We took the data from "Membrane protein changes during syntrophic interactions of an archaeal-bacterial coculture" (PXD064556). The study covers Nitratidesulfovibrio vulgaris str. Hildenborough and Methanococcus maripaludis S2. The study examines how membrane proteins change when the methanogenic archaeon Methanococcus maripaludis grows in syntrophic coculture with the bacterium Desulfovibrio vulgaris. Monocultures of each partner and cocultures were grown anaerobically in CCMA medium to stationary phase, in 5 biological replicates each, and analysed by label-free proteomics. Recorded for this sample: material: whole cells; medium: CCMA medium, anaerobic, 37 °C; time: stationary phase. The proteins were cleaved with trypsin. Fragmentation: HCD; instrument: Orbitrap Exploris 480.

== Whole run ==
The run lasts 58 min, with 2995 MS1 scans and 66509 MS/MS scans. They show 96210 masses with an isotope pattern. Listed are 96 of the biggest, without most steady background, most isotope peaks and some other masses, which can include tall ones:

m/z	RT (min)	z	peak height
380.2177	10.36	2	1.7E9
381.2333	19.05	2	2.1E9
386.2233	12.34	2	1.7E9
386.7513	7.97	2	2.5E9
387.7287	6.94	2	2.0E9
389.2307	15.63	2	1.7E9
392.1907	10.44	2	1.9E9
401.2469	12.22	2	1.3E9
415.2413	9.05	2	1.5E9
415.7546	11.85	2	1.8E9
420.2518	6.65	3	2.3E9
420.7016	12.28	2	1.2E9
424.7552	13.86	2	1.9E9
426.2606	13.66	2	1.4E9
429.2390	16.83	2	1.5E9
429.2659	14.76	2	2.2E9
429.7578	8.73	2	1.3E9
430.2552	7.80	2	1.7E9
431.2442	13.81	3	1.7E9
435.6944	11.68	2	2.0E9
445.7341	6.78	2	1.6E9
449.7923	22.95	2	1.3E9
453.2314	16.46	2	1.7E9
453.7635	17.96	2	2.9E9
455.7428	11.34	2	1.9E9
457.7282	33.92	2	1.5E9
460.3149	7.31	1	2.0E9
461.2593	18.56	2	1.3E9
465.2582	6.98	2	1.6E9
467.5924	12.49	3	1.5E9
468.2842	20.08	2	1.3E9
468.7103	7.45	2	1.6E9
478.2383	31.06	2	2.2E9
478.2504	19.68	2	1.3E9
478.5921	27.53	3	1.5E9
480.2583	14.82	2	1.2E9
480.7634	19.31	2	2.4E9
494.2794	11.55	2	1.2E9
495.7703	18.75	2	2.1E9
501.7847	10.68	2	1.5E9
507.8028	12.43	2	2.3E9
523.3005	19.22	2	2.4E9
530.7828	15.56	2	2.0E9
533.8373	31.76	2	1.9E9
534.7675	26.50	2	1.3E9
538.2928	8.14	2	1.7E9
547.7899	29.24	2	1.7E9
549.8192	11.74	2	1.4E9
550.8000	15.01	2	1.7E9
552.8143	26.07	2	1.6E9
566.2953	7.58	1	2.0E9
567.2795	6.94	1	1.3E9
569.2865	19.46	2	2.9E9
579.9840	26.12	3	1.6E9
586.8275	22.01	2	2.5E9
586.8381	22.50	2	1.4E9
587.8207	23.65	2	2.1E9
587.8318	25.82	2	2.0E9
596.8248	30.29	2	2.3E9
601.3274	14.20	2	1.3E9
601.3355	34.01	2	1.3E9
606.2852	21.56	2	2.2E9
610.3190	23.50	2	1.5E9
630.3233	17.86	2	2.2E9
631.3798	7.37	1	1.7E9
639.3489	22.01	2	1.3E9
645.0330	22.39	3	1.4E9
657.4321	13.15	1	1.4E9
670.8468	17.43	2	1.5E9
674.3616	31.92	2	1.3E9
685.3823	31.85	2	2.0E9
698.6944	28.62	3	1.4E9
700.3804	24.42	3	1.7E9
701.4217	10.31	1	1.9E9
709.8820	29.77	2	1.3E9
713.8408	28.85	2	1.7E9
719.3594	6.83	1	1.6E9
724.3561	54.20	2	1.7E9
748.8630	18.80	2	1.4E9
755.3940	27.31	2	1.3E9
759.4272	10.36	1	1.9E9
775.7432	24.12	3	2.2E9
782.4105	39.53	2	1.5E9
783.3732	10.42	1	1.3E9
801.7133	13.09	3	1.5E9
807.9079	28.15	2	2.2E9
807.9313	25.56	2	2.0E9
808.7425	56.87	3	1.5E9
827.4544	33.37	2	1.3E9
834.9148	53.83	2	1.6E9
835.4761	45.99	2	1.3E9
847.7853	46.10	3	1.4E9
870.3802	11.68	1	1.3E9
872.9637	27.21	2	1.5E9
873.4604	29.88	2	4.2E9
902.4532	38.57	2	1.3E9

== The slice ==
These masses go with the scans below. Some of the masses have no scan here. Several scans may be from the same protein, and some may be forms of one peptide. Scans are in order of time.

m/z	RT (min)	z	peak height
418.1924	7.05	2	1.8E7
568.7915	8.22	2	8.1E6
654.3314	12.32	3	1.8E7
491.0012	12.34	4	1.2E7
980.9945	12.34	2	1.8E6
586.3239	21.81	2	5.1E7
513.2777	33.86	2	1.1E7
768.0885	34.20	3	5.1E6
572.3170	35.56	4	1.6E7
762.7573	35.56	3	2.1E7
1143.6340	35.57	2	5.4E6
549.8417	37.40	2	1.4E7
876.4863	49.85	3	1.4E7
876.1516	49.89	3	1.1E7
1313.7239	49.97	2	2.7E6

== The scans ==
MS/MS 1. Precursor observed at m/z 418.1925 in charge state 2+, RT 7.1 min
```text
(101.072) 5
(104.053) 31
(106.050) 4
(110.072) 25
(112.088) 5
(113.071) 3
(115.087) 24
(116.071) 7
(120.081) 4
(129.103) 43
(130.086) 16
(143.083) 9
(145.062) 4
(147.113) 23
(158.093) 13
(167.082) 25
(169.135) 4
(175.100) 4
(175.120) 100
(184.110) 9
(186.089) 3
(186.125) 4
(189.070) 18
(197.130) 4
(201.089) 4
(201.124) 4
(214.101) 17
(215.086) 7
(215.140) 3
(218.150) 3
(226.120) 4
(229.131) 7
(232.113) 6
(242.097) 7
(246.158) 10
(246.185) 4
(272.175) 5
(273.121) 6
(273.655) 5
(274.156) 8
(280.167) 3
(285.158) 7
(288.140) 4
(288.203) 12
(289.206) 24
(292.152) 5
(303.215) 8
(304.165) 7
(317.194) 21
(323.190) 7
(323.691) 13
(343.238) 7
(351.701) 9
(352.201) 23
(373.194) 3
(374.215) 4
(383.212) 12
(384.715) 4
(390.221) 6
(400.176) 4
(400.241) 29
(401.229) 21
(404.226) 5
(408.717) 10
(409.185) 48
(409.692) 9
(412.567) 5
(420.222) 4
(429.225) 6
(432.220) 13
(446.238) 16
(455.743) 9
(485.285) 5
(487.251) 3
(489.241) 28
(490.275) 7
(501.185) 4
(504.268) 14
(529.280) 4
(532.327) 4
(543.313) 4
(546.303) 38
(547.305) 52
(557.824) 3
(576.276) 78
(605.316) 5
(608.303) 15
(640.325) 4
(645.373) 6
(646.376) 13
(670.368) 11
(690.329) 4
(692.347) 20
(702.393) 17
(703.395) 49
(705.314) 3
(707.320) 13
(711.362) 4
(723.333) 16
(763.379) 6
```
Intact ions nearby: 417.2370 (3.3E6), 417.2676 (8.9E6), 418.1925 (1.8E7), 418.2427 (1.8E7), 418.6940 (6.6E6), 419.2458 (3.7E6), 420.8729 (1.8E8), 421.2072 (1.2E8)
Peak annotations:
* 175.120 = y1
* 246.158 = y2
* 317.194 = y3
* 432.220 = y4
* 489.241 = y5
* 576.276 = y6
* 707.320 = y7
* 158.093 = y1-NH3
* 229.131 = y2-NH3
* 242.097 = b2-H2O
* 501.185 = b5-H2O
* 101.072 = a1
* 232.113 = a2
* 409.185 = prec-H2O 2+
* 104.053 = immonium M
* 112.088 = immonium R-NH3
Candidate peptides: {"QMSGDAAR": "99%"}
Source protein: Anaerobic glycerol-3-phosphate dehydrogenase, subunit A, truncation (DVU_2673, Q728D0, Nitratidesulfovibrio vulgaris)

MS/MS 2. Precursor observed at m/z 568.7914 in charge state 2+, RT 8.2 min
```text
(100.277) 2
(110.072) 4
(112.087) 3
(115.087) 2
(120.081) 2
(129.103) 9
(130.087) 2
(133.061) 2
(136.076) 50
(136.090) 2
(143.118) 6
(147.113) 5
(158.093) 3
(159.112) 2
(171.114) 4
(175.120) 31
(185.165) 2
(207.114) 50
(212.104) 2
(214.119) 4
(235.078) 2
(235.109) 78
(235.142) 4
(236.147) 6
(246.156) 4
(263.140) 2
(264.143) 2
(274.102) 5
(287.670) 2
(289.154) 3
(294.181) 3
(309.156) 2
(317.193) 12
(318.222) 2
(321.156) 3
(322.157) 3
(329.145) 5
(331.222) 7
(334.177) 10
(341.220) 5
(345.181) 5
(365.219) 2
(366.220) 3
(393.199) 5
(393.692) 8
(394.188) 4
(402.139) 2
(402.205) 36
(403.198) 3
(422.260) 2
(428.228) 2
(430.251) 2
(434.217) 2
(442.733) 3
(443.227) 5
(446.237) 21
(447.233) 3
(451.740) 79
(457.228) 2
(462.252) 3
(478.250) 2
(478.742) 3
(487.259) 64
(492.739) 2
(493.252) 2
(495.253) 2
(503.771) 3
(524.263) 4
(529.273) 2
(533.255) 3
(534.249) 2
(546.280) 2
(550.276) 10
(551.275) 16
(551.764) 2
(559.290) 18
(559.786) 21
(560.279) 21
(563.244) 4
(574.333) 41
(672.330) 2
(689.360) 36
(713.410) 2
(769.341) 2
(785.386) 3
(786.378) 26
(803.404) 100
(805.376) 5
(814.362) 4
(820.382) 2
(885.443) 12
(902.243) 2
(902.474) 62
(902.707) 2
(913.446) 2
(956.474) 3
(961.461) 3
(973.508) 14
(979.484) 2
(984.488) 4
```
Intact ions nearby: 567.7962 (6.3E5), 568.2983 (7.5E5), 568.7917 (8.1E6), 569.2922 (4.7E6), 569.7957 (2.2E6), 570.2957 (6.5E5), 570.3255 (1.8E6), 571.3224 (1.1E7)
Peak annotations:
* 175.120 = y1
* 246.156 = y2
* 317.193 = y3
* 446.237 = y4
* 574.333 = y5
* 287.670 = y5 2+
* 689.360 = y6
* 345.181 = y6 2+
* 803.404 = y7
* 402.205 = y7 2+
* 902.474 = y8
* 451.740 = y8 2+
* 973.508 = y9
* 487.259 = y9 2+
* 235.109 = b2
* 334.177 = b3
* 563.244 = b5
* 820.382 = b7
* 158.093 = y1-NH3
* 428.228 = y4-H2O
* 672.330 = y6-NH3
* 785.386 = y7-H2O
* 786.378 = y7-NH3
* 393.199 = y7-H2O 2+
* 393.692 = y7-NH3 2+
* 885.443 = y8-NH3
* 442.733 = y8-H2O 2+
* 443.227 = y8-NH3 2+
* 956.474 = y9-NH3
* 478.250 = y9-H2O 2+
* 478.742 = y9-NH3 2+
* 207.114 = a2
* 559.786 = prec-H2O 2+
* 560.279 = prec-NH3 2+
* 143.118 = internal-AV-CO
* 171.114 = internal-AV
* 214.119 = internal-VN
* 329.145 = internal-VND
* 112.087 = immonium R-NH3
* 136.076 = immonium Y
Candidate peptides: {"YAVNDKEAAR": "99%"}
Source protein: Anaerobic glycerol-3-phosphate dehydrogenase, subunit A, truncation (DVU_2673, Q728D0, Nitratidesulfovibrio vulgaris)

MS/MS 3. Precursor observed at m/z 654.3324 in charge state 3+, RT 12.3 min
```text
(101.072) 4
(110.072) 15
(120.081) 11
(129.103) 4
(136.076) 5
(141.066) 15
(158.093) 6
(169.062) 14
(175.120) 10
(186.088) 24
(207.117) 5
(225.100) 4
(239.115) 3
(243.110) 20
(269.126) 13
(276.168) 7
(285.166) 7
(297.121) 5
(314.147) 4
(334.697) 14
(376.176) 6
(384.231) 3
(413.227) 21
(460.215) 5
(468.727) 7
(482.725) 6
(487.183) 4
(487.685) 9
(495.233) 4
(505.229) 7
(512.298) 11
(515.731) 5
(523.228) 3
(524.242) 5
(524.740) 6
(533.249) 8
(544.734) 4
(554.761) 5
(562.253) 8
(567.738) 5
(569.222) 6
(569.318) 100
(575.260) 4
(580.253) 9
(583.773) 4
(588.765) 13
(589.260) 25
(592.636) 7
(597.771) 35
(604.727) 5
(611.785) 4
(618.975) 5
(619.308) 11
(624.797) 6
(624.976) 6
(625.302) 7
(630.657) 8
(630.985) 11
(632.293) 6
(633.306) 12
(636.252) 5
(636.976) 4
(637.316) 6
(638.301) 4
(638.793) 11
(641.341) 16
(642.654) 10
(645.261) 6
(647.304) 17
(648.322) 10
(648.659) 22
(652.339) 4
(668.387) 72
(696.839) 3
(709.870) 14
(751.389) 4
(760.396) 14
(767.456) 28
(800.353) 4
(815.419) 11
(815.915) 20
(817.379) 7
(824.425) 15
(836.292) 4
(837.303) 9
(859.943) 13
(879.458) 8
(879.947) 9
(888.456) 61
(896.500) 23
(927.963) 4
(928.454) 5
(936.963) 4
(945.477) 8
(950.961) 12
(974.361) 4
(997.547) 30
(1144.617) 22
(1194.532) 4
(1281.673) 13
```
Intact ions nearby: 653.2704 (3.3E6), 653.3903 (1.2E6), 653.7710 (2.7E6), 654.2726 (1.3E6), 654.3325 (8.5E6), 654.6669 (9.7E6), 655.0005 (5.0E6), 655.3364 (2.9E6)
Peak annotations:
* 175.120 = y1
* 276.168 = y2
* 413.227 = y3
* 207.117 = y3 2+
* 512.298 = y4
* 569.318 = y5
* 285.166 = y5 2+
* 668.387 = y6
* 334.697 = y6 2+
* 767.456 = y7
* 384.231 = y7 2+
* 896.500 = y8
* 997.547 = y9
* 1144.617 = y10
* 1281.673 = y11
* 641.341 = y11 2+
* 709.870 = y12 2+
* 760.396 = y13 2+
* 824.425 = y14 2+
* 859.943 = y15 2+
* 888.456 = y16 2+
* 592.636 = y16 3+
* 945.477 = y17 2+
* 630.657 = y17 3+
* 186.088 = b2
* 243.110 = b3
* 314.147 = b4
* 817.379 = b8
* 482.725 = b9 2+
* 533.249 = b10 2+
* 1194.532 = b11
* 597.771 = b11 2+
* 647.304 = b12 2+
* 696.839 = b13 2+
* 751.389 = y13-H2O 2+
* 815.419 = y14-H2O 2+
* 815.915 = y14-NH3 2+
* 879.947 = y16-NH3 2+
* 936.963 = y17-NH3 2+
* 169.062 = b2-NH3
* 225.100 = b3-H2O
* 297.121 = b4-NH3
* 800.353 = b8-NH3
* 524.242 = b10-H2O 2+
* 524.740 = b10-NH3 2+
* 588.765 = b11-H2O 2+
* 589.260 = b11-NH3 2+
* 638.301 = b12-H2O 2+
* 638.793 = b12-NH3 2+
* 158.093 = a2
* 648.659 = prec-NH3 3+
* 239.115 = internal-TH
* 376.176 = internal-THH
* 101.072 = immonium Q
* 110.072 = immonium H
* 120.081 = immonium F
Candidate peptides: {"ANGAQTHHFTEVVGVHTR": "99%"}
Source protein: Anaerobic glycerol-3-phosphate dehydrogenase, subunit A, truncation (DVU_2673, Q728D0, Nitratidesulfovibrio vulgaris)

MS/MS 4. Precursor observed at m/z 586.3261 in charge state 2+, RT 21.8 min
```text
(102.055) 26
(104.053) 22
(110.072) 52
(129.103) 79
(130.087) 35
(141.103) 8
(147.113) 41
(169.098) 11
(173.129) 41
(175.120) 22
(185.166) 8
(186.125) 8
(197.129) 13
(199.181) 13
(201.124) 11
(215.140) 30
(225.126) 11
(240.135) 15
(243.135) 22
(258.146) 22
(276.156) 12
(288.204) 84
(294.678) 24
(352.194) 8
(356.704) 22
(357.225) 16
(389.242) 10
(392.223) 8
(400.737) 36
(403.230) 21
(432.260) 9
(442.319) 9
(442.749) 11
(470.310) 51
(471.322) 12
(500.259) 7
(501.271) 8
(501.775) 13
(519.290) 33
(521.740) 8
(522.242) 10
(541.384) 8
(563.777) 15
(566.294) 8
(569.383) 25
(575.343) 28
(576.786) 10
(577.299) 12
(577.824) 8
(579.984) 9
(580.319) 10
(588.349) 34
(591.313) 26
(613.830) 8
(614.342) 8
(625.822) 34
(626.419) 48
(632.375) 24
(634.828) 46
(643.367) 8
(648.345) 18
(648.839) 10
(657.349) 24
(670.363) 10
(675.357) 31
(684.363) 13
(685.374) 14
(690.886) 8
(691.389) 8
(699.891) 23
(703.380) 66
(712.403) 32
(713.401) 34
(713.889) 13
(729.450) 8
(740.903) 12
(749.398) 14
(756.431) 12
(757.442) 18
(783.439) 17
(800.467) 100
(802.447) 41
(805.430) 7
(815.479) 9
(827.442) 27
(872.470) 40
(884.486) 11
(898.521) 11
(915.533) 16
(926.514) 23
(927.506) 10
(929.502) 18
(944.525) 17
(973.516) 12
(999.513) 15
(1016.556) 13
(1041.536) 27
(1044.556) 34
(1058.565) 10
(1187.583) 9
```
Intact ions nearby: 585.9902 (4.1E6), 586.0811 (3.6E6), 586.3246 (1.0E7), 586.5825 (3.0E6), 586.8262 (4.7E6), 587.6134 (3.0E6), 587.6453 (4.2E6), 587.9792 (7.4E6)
Peak annotations:
* 175.120 = y1
* 432.260 = y4
* 519.290 = y5
* 632.375 = y6
* 800.467 = y8
* 400.737 = y8 2+
* 929.502 = y9
* 243.135 = b2
* 783.439 = y8-NH3
* 392.223 = y8-NH3 2+
* 225.126 = b2-H2O
* 102.055 = a1
* 215.140 = a2
Candidate peptides: {"ELEPALSASVR": "99%"}
Source protein: Anaerobic glycerol-3-phosphate dehydrogenase, subunit A, truncation (DVU_2673, Q728D0, Nitratidesulfovibrio vulgaris)

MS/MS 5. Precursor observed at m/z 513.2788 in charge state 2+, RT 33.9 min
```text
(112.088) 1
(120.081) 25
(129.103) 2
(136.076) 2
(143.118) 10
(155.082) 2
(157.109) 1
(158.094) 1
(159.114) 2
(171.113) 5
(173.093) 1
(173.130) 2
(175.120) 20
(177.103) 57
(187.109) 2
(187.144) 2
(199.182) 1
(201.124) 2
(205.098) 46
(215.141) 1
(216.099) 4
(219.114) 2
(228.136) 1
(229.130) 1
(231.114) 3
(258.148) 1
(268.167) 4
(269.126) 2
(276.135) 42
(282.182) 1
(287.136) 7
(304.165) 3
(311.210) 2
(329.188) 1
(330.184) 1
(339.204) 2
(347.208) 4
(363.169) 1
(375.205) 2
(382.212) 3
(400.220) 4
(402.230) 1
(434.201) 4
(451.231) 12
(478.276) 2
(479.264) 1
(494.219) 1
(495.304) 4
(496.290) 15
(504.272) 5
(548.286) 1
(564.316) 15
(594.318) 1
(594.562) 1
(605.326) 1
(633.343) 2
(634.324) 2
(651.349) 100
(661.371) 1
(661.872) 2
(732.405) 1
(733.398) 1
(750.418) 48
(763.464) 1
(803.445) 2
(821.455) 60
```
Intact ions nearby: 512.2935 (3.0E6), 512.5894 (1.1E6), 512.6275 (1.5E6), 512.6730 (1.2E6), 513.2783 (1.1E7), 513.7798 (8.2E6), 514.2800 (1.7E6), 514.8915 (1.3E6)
Peak annotations:
* 175.120 = y1
* 304.165 = y2
* 451.231 = y3
* 564.316 = y4
* 651.349 = y5
* 750.418 = y6
* 821.455 = y7
* 205.098 = b2
* 276.135 = b3
* 375.205 = b4
* 157.109 = y1-H2O
* 158.094 = y1-NH3
* 287.136 = y2-NH3
* 434.201 = y3-NH3
* 633.343 = y5-H2O
* 634.324 = y5-NH3
* 732.405 = y6-H2O
* 733.398 = y6-NH3
* 803.445 = y7-H2O
* 402.230 = y7-H2O 2+
* 177.103 = a2
* 347.208 = a4
* 504.272 = prec-H2O 2+
* 143.118 = internal-AV-CO
* 159.114 = internal-VS-CO
* 171.113 = internal-AV
* 173.130 = internal-SL-CO
* 187.109 = internal-VS
* 201.124 = internal-SL
* 219.114 = internal-FA
* 258.148 = internal-AVS
* 112.088 = immonium R-NH3
* 120.081 = immonium F
Candidate peptides: {"GFAVSLFER": "99%"}
Source protein: Anaerobic glycerol-3-phosphate dehydrogenase, subunit A, truncation (DVU_2673, Q728D0, Nitratidesulfovibrio vulgaris)

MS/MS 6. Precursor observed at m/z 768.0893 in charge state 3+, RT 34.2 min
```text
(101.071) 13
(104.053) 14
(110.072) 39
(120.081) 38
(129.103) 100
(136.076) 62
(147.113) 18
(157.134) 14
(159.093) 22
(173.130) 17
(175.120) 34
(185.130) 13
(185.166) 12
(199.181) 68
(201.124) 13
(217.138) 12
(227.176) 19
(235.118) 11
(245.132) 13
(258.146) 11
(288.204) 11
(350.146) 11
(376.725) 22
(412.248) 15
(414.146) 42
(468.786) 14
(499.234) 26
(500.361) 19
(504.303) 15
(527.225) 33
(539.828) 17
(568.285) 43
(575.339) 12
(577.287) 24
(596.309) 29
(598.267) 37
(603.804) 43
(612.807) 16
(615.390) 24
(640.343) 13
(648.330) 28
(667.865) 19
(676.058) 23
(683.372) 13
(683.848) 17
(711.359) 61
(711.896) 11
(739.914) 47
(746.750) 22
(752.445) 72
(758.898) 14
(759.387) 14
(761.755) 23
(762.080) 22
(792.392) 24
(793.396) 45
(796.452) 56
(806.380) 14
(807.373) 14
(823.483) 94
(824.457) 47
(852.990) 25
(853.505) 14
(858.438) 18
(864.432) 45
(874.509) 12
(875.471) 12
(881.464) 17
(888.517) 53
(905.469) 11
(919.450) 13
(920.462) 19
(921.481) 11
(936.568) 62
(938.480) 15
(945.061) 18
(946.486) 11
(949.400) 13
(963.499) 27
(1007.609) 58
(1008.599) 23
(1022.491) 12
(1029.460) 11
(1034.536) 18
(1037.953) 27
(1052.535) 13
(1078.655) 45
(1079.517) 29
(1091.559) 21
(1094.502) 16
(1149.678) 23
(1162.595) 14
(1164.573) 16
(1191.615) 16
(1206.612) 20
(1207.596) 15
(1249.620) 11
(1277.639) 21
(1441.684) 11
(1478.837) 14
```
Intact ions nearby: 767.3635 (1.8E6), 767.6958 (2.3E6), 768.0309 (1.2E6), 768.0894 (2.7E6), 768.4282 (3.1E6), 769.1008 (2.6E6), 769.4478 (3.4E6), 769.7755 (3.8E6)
Peak annotations:
* 175.120 = y1
* 288.204 = y2
* 500.361 = y4
* 615.390 = y5
* 752.445 = y6
* 376.725 = y6 2+
* 823.483 = y7
* 412.248 = y7 2+
* 936.568 = y8
* 468.786 = y8 2+
* 1007.609 = y9
* 504.303 = y9 2+
* 1078.655 = y10
* 539.828 = y10 2+
* 1149.678 = y11
* 575.339 = y11 2+
* 1478.837 = y16
* 739.914 = y16 2+
* 796.452 = y17 2+
* 852.990 = y18 2+
* 888.517 = y19 2+
* 945.061 = y20 2+
* 676.058 = y21 3+
* 414.146 = b3
* 527.225 = b4
* 598.267 = b5
* 711.359 = b6
* 881.464 = b8
* 938.480 = b9
* 1052.535 = b11
* 577.287 = b12 2+
* 612.807 = b13 2+
* 648.330 = b14 2+
* 683.848 = b15 2+
* 350.146 = b3-CH4SO
* 920.462 = b9-H2O
* 568.285 = b12-H2O 2+
* 1206.612 = b13-H2O
* 603.804 = b13-H2O 2+
* 1277.639 = b14-H2O
* 499.234 = a4
* 746.750 = prec-CH4SO 3+
* 762.080 = prec-H2O 3+
* 157.134 = internal-IA-CO
* 185.130 = internal-IA
* 199.181 = internal-II-CO
* 227.176 = internal-II
* 104.053 = immonium M
* 110.072 = immonium H
Candidate peptides: {"M[Oxidation]EHIAIIGGGGTAAALAHDLVLR": "99%"}
Source protein: Anaerobic glycerol-3-phosphate dehydrogenase, subunit A, truncation (DVU_2673, Q728D0, Nitratidesulfovibrio vulgaris)
Looks chimeric with: ADVSAQVATAMDSLR (2+), giving y7 793.396, y8 864.432, y9 963.499, y10 1091.559, y11 1162.595, y12 1249.620

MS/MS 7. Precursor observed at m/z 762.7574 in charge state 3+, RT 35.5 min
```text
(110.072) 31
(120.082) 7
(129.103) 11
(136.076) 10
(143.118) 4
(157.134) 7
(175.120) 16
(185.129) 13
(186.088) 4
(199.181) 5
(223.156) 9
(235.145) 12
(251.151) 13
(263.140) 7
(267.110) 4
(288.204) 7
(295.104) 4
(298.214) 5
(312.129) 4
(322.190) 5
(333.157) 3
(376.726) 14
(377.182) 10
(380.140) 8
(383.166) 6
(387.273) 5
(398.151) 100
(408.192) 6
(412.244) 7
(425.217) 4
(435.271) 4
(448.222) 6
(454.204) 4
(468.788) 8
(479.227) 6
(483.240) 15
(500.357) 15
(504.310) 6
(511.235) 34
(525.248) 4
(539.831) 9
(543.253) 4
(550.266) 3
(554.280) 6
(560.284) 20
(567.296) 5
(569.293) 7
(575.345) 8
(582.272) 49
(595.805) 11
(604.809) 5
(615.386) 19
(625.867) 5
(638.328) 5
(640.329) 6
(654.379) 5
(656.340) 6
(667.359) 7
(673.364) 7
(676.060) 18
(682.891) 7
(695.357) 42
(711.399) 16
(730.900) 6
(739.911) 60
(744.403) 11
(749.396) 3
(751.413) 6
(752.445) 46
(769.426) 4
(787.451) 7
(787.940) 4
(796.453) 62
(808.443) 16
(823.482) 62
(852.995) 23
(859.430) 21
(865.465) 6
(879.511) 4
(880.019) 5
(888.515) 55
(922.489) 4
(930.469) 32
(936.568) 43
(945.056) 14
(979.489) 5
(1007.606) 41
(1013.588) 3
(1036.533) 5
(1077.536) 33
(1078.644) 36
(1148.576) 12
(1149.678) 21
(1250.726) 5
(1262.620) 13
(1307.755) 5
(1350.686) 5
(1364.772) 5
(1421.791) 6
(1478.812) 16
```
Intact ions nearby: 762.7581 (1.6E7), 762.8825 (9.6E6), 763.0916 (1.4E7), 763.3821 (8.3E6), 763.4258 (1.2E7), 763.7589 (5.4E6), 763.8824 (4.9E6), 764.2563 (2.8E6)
Against scan 6, the neutral mass is about 16.00 Da lighter. The peaks in common include scan 6's y11 2+, y16, y16 2+, y17 2+, y18 2+, y19 2+, y20 2+ and y21 3+. Moved by the same mass: scan 6's b3 to 398.151, b4 to 511.235, b5 to 582.272, b6 to 695.357, b8 to 865.465.
Peak annotations:
* 175.120 = y1
* 288.204 = y2
* 387.273 = y3
* 500.357 = y4
* 615.386 = y5
* 752.445 = y6
* 376.726 = y6 2+
* 823.482 = y7
* 412.244 = y7 2+
* 936.568 = y8
* 468.788 = y8 2+
* 1007.606 = y9
* 504.310 = y9 2+
* 1078.644 = y10
* 1149.678 = y11
* 575.345 = y11 2+
* 1250.726 = y12
* 625.867 = y12 2+
* 1307.755 = y13
* 654.379 = y13 2+
* 1364.772 = y14
* 682.891 = y14 2+
* 1421.791 = y15
* 711.399 = y15 2+
* 1478.812 = y16
* 739.911 = y16 2+
* 796.453 = y17 2+
* 852.995 = y18 2+
* 888.515 = y19 2+
* 945.056 = y20 2+
* 1013.588 = y21 2+
* 676.060 = y21 3+
* 398.151 = b3
* 511.235 = b4
* 582.272 = b5
* 695.357 = b6
* 808.443 = b7
* 865.465 = b8
* 922.489 = b9
* 1036.533 = b11
* 569.293 = b12 2+
* 604.809 = b13 2+
* 640.329 = b14 2+
* 1350.686 = b15
* 730.900 = y16-H2O 2+
* 787.451 = y17-H2O 2+
* 787.940 = y17-NH3 2+
* 879.511 = y19-H2O 2+
* 380.140 = b3-H2O
* 560.284 = b12-H2O 2+
* 595.805 = b13-H2O 2+
* 483.240 = a4
* 554.280 = a5
* 667.359 = a6
* 157.134 = internal-IA-CO
* 185.129 = internal-IA
* 223.156 = internal-HI-CO
* 251.151 = internal-HI
* 267.110 = internal-EH
* 298.214 = internal-IAI
* 322.190 = internal-HIA
* 435.271 = internal-HIAI
* 110.072 = immonium H
* 880.019 = y19-H2O 2+ isotope
Candidate peptides: {"MEHIAIIGGGGTAAALAHDLVLR": "99%"}
Source protein: Anaerobic glycerol-3-phosphate dehydrogenase, subunit A, truncation (DVU_2673, Q728D0, Nitratidesulfovibrio vulgaris)
Looks chimeric with: VYNAFADAIENAAR (2+), giving b2 263.140, b3 377.182, b4 448.222, y6 673.364, y7 744.403, y8 859.430, y9 930.469, y10 1077.536, y11 1148.576, y12 1262.620

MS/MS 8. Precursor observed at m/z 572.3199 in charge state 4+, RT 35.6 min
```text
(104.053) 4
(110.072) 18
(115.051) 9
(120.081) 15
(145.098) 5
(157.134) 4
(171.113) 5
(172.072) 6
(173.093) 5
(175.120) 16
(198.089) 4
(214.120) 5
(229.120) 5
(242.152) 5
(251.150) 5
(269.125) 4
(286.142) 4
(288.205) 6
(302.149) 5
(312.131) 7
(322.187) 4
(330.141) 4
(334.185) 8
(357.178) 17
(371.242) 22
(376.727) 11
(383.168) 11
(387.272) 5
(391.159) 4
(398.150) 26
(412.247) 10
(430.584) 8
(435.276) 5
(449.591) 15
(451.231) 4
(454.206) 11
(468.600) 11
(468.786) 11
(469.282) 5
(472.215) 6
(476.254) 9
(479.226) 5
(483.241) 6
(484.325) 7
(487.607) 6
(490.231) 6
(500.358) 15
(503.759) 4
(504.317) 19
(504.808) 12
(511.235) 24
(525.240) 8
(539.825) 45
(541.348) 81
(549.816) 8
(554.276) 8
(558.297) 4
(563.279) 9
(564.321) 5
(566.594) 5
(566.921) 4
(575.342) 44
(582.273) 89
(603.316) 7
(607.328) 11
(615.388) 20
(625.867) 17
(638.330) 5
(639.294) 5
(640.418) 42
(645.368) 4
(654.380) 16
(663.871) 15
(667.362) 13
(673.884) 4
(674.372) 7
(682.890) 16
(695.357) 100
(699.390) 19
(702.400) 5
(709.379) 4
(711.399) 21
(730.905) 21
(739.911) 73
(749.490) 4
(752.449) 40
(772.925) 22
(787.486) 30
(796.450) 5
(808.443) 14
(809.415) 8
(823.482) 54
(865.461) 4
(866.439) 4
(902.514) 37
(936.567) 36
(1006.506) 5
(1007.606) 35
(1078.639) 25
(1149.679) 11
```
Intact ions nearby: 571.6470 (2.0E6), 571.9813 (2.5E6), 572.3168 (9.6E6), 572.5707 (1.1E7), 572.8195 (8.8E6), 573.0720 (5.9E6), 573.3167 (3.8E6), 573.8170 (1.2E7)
The same neutral mass as scan 7, at another charge and at about the same time. The peaks in common include scan 7's y11, y11 2+, y12 2+, y13 2+, y14 2+, y15 2+, y16 2+ and y17 2+.
Peak annotations:
* 175.120 = y1
* 288.205 = y2
* 387.272 = y3
* 500.358 = y4
* 615.388 = y5
* 752.449 = y6
* 376.727 = y6 2+
* 823.482 = y7
* 412.247 = y7 2+
* 936.567 = y8
* 468.786 = y8 2+
* 1007.606 = y9
* 1078.639 = y10
* 539.825 = y10 2+
* 1149.679 = y11
* 575.342 = y11 2+
* 625.867 = y12 2+
* 654.380 = y13 2+
* 682.890 = y14 2+
* 711.399 = y15 2+
* 739.911 = y16 2+
* 796.450 = y17 2+
* 398.150 = b3
* 511.235 = b4
* 582.273 = b5
* 695.357 = b6
* 808.443 = b7
* 865.461 = b8
* 645.368 = y13-H2O 2+
* 673.884 = y14-H2O 2+
* 674.372 = y14-NH3 2+
* 702.400 = y15-H2O 2+
* 730.905 = y16-H2O 2+
* 483.241 = a4
* 554.276 = a5
* 667.362 = a6
* 115.051 = internal-GG
* 145.098 = internal-TA-CO
* 171.113 = internal-IG
* 172.072 = internal-GGG
* 173.093 = internal-TA
* 214.120 = internal-AAA
* 229.120 = internal-DL
* 251.150 = internal-HI
* 322.187 = internal-HIA
* 435.276 = internal-HIAI
* 451.231 = internal-EHIA
* 104.053 = immonium M
* 110.072 = immonium H
Candidate peptides: {"MEHIAIIGGGGTAAALAHDLVLR": "99%"}
Source protein: Anaerobic glycerol-3-phosphate dehydrogenase, subunit A, truncation (DVU_2673, Q728D0, Nitratidesulfovibrio vulgaris)

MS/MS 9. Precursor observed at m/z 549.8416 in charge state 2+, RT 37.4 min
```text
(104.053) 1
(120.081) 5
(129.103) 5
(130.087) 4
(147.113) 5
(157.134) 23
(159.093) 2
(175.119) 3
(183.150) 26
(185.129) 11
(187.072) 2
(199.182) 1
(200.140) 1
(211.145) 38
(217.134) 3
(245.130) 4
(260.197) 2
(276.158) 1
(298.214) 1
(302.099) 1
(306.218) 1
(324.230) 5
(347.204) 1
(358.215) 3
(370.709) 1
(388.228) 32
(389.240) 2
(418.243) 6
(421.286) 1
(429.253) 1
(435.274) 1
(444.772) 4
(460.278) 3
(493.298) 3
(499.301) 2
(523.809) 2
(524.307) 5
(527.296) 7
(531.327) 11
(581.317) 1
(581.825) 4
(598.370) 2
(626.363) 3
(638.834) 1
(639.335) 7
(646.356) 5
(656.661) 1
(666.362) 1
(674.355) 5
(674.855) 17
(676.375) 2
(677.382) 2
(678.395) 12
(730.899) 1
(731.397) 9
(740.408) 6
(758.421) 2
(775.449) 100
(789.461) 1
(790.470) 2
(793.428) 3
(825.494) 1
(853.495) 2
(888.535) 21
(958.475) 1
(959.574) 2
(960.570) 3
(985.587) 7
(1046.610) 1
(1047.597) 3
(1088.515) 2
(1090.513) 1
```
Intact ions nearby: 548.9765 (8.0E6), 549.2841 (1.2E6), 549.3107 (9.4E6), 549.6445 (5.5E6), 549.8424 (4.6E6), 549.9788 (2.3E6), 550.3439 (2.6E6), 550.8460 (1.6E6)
Peak annotations:
* 175.119 = y1
* 347.204 = y3
* 418.243 = y4
* 531.327 = y5
* 678.395 = y6
* 775.449 = y7
* 388.228 = y7 2+
* 888.535 = y8
* 444.772 = y8 2+
* 985.587 = y9
* 493.298 = y9 2+
* 211.145 = b2
* 324.230 = b3
* 421.286 = b4
* 758.421 = y7-NH3
* 306.218 = b3-H2O
* 183.150 = a2
* 157.134 = internal-LA-CO
* 185.129 = internal-LA
* 217.134 = internal-PF-CO
* 245.130 = internal-PF
* 358.215 = internal-LPF
* 429.253 = internal-PFLA
* 120.081 = immonium F
Candidate peptides: {"LPLPFLATAR": "99%"}
Source protein: Anaerobic glycerol-3-phosphate dehydrogenase, subunit A, truncation (DVU_2673, Q728D0, Nitratidesulfovibrio vulgaris)

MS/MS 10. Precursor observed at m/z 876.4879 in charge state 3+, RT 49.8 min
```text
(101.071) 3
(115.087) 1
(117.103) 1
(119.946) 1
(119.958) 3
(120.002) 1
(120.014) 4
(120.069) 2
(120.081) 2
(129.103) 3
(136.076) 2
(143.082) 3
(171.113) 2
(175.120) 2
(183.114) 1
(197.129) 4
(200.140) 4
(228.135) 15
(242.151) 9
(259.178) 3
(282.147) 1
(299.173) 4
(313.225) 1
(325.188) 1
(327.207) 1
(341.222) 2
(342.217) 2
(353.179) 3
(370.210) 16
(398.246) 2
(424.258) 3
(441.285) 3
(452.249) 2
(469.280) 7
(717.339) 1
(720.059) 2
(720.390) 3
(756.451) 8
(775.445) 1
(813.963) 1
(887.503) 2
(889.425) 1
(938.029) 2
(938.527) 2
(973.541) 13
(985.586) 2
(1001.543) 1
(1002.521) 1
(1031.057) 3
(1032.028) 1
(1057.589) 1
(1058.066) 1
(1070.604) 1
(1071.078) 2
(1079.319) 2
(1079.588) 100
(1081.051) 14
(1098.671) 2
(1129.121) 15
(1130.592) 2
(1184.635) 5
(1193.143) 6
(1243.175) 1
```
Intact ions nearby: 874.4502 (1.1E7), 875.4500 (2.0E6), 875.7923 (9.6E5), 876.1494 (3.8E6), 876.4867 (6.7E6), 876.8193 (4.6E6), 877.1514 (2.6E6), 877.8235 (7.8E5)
Peak annotations:
* 175.120 = y1
* 775.445 = y7
* 985.586 = y9
* 1098.671 = y10
* 756.451 = y13 2+
* 813.963 = y14 2+
* 887.503 = y15 2+
* 938.029 = y16 2+
* 973.541 = y17 2+
* 1031.057 = y18 2+
* 1079.588 = y19 2+
* 1129.121 = y20 2+
* 1193.143 = y21 2+
* 143.082 = b2
* 242.151 = b3
* 370.210 = b4
* 469.280 = b5
* 1071.078 = y19-NH3 2+
* 1184.635 = y21-NH3 2+
* 353.179 = b4-NH3
* 452.249 = b5-NH3
* 115.087 = a2
* 342.217 = a4
* 441.285 = a5
* 171.113 = internal-AV
* 197.129 = internal-VP
* 200.140 = internal-VQ-CO
* 228.135 = internal-VQ
* 299.173 = internal-AVQ
* 325.188 = internal-QVP
* 424.258 = internal-VQVP
* 101.071 = immonium Q
* 120.081 = immonium F
* 938.527 = y16 2+ isotope
Candidate peptides: {"AAVQVPDATFDAWRLPLPFLATAR as its M+1 isotope": "99%"}
Source protein: Anaerobic glycerol-3-phosphate dehydrogenase, subunit A, truncation (DVU_2673, Q728D0, Nitratidesulfovibrio vulgaris)

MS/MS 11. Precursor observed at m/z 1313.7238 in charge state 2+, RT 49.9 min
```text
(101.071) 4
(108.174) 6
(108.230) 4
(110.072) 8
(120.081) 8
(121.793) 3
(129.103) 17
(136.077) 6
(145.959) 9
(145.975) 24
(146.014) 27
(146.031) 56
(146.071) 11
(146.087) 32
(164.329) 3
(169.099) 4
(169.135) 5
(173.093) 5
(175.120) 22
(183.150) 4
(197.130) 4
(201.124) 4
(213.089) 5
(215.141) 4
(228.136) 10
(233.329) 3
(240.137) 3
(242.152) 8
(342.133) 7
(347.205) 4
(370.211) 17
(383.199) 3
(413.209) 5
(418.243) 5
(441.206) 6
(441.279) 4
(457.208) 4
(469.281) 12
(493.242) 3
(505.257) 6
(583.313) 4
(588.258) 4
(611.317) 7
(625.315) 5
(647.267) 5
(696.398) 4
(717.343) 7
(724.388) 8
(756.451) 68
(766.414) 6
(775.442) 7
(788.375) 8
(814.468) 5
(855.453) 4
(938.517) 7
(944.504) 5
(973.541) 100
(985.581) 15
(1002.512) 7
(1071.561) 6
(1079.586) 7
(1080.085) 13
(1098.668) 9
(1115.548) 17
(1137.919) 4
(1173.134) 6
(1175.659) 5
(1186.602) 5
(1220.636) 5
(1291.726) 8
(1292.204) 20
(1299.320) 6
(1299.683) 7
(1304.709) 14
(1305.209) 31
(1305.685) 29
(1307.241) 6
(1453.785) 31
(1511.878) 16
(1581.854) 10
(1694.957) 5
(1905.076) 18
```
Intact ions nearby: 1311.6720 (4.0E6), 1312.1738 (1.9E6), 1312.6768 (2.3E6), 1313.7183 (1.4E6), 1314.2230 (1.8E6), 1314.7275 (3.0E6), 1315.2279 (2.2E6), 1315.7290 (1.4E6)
Against scan 9, the neutral mass is about 1527.76 Da heavier. The peaks in common include that scan's y1, y3, y4, y7 and y9.
Peak annotations:
* 175.120 = y1
* 347.205 = y3
* 418.243 = y4
* 775.442 = y7
* 985.581 = y9
* 1098.668 = y10
* 1511.878 = y13
* 756.451 = y13 2+
* 973.541 = y17 2+
* 1079.586 = y19 2+
* 242.152 = b3
* 370.211 = b4
* 469.281 = b5
* 1115.548 = b11
* 1186.602 = b12
* 1304.709 = prec-H2O 2+
* 1305.209 = prec-NH3 2+
* 647.267 = internal-PDATFD
* 101.071 = immonium Q
* 120.081 = immonium F
* 1080.085 = y19 2+ isotope
Candidate peptides: {"AAVQVPDATFDAWRLPLPFLATAR": "90%"}
Source protein: Anaerobic glycerol-3-phosphate dehydrogenase, subunit A, truncation (DVU_2673, Q728D0, Nitratidesulfovibrio vulgaris)

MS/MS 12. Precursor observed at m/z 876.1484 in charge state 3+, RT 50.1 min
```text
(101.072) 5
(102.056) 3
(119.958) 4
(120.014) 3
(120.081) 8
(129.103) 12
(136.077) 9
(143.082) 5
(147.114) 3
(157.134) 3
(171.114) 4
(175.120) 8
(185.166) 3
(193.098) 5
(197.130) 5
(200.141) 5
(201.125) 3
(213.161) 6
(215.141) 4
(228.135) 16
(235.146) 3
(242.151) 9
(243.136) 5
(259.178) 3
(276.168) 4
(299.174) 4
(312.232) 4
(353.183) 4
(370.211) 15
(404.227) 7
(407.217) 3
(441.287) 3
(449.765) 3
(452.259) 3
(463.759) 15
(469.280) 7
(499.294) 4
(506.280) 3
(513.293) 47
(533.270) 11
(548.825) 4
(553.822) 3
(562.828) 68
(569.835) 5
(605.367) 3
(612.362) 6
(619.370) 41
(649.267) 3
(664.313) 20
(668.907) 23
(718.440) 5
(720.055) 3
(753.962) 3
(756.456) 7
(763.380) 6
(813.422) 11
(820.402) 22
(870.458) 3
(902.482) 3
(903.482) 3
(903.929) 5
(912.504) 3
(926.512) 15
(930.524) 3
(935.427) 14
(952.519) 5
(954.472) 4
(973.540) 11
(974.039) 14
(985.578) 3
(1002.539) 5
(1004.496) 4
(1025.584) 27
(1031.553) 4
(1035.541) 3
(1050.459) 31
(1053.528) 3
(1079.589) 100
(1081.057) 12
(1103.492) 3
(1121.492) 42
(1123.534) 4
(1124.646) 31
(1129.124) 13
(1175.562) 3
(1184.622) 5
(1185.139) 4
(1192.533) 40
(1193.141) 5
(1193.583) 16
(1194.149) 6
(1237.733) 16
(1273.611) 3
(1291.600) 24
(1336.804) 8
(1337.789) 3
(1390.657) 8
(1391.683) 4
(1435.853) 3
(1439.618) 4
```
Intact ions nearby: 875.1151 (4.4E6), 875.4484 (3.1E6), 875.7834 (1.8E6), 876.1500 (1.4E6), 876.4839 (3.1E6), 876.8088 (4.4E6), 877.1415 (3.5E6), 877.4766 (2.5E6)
The same neutral mass as scan 11, in a different charge state and at about the same time. The peaks in common include scan 11's b3, b4, b5, y1, y9, y13 2+, y17 2+ and y19 2+.
Peak annotations:
* 175.120 = y1
* 985.578 = y9
* 756.456 = y13 2+
* 973.540 = y17 2+
* 1079.589 = y19 2+
* 1129.124 = y20 2+
* 1193.141 = y21 2+
* 143.082 = b2
* 242.151 = b3
* 370.211 = b4
* 469.280 = b5
* 1237.733 = y11-NH3
* 619.370 = y11-NH3 2+
* 1184.622 = y21-NH3 2+
* 353.183 = b4-NH3
* 452.259 = b5-NH3
* 441.287 = a5
* 299.174 = internal-AVQ
* 101.072 = immonium Q
* 120.081 = immonium F
* 974.039 = y17 2+ isotope
Candidate peptides: {"AAVQVPDATFDAWRLPLPFLATAR": "90%"}
Source protein: Anaerobic glycerol-3-phosphate dehydrogenase, subunit A, truncation (DVU_2673, Q728D0, Nitratidesulfovibrio vulgaris)

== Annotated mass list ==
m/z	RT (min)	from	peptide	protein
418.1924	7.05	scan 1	QMSGDAAR	Anaerobic glycerol-3-phosphate dehydrogenase, subunit A, truncation (Q728D0)
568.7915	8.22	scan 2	YAVNDKEAAR	Anaerobic glycerol-3-phosphate dehydrogenase, subunit A, truncation (Q728D0)
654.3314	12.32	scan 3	ANGAQTHHFTEVVGVHTR	Anaerobic glycerol-3-phosphate dehydrogenase, subunit A, truncation (Q728D0)
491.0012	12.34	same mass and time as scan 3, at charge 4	ANGAQTHHFTEVVGVHTR	Anaerobic glycerol-3-phosphate dehydrogenase, subunit A, truncation (Q728D0)
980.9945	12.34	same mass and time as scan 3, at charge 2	ANGAQTHHFTEVVGVHTR	Anaerobic glycerol-3-phosphate dehydrogenase, subunit A, truncation (Q728D0)
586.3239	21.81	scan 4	ELEPALSASVR	Anaerobic glycerol-3-phosphate dehydrogenase, subunit A, truncation (Q728D0)
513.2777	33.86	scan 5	GFAVSLFER	Anaerobic glycerol-3-phosphate dehydrogenase, subunit A, truncation (Q728D0)
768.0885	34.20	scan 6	M[Oxidation]EHIAIIGGGGTAAALAHDLVLR	Anaerobic glycerol-3-phosphate dehydrogenase, subunit A, truncation (Q728D0)
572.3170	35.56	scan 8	MEHIAIIGGGGTAAALAHDLVLR	Anaerobic glycerol-3-phosphate dehydrogenase, subunit A, truncation (Q728D0)
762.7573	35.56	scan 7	MEHIAIIGGGGTAAALAHDLVLR	Anaerobic glycerol-3-phosphate dehydrogenase, subunit A, truncation (Q728D0)
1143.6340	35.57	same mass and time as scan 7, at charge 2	MEHIAIIGGGGTAAALAHDLVLR	Anaerobic glycerol-3-phosphate dehydrogenase, subunit A, truncation (Q728D0)
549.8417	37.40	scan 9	LPLPFLATAR	Anaerobic glycerol-3-phosphate dehydrogenase, subunit A, truncation (Q728D0)
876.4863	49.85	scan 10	AAVQVPDATFDAWRLPLPFLATAR as its M+1 isotope	Anaerobic glycerol-3-phosphate dehydrogenase, subunit A, truncation (Q728D0)
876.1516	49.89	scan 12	AAVQVPDATFDAWRLPLPFLATAR	Anaerobic glycerol-3-phosphate dehydrogenase, subunit A, truncation (Q728D0)
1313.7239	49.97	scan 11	AAVQVPDATFDAWRLPLPFLATAR	Anaerobic glycerol-3-phosphate dehydrogenase, subunit A, truncation (Q728D0)

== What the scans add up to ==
- Scans 1, 2, 3, 4, 5, 6, 7, 8, 9, 10, 11 and 12: 8 peptides of Anaerobic glycerol-3-phosphate dehydrogenase, subunit A, truncation (DVU_2673, Q728D0, Nitratidesulfovibrio vulgaris). These scans cover residues 1-32, 53-62 and 113-173 of its 389 residues.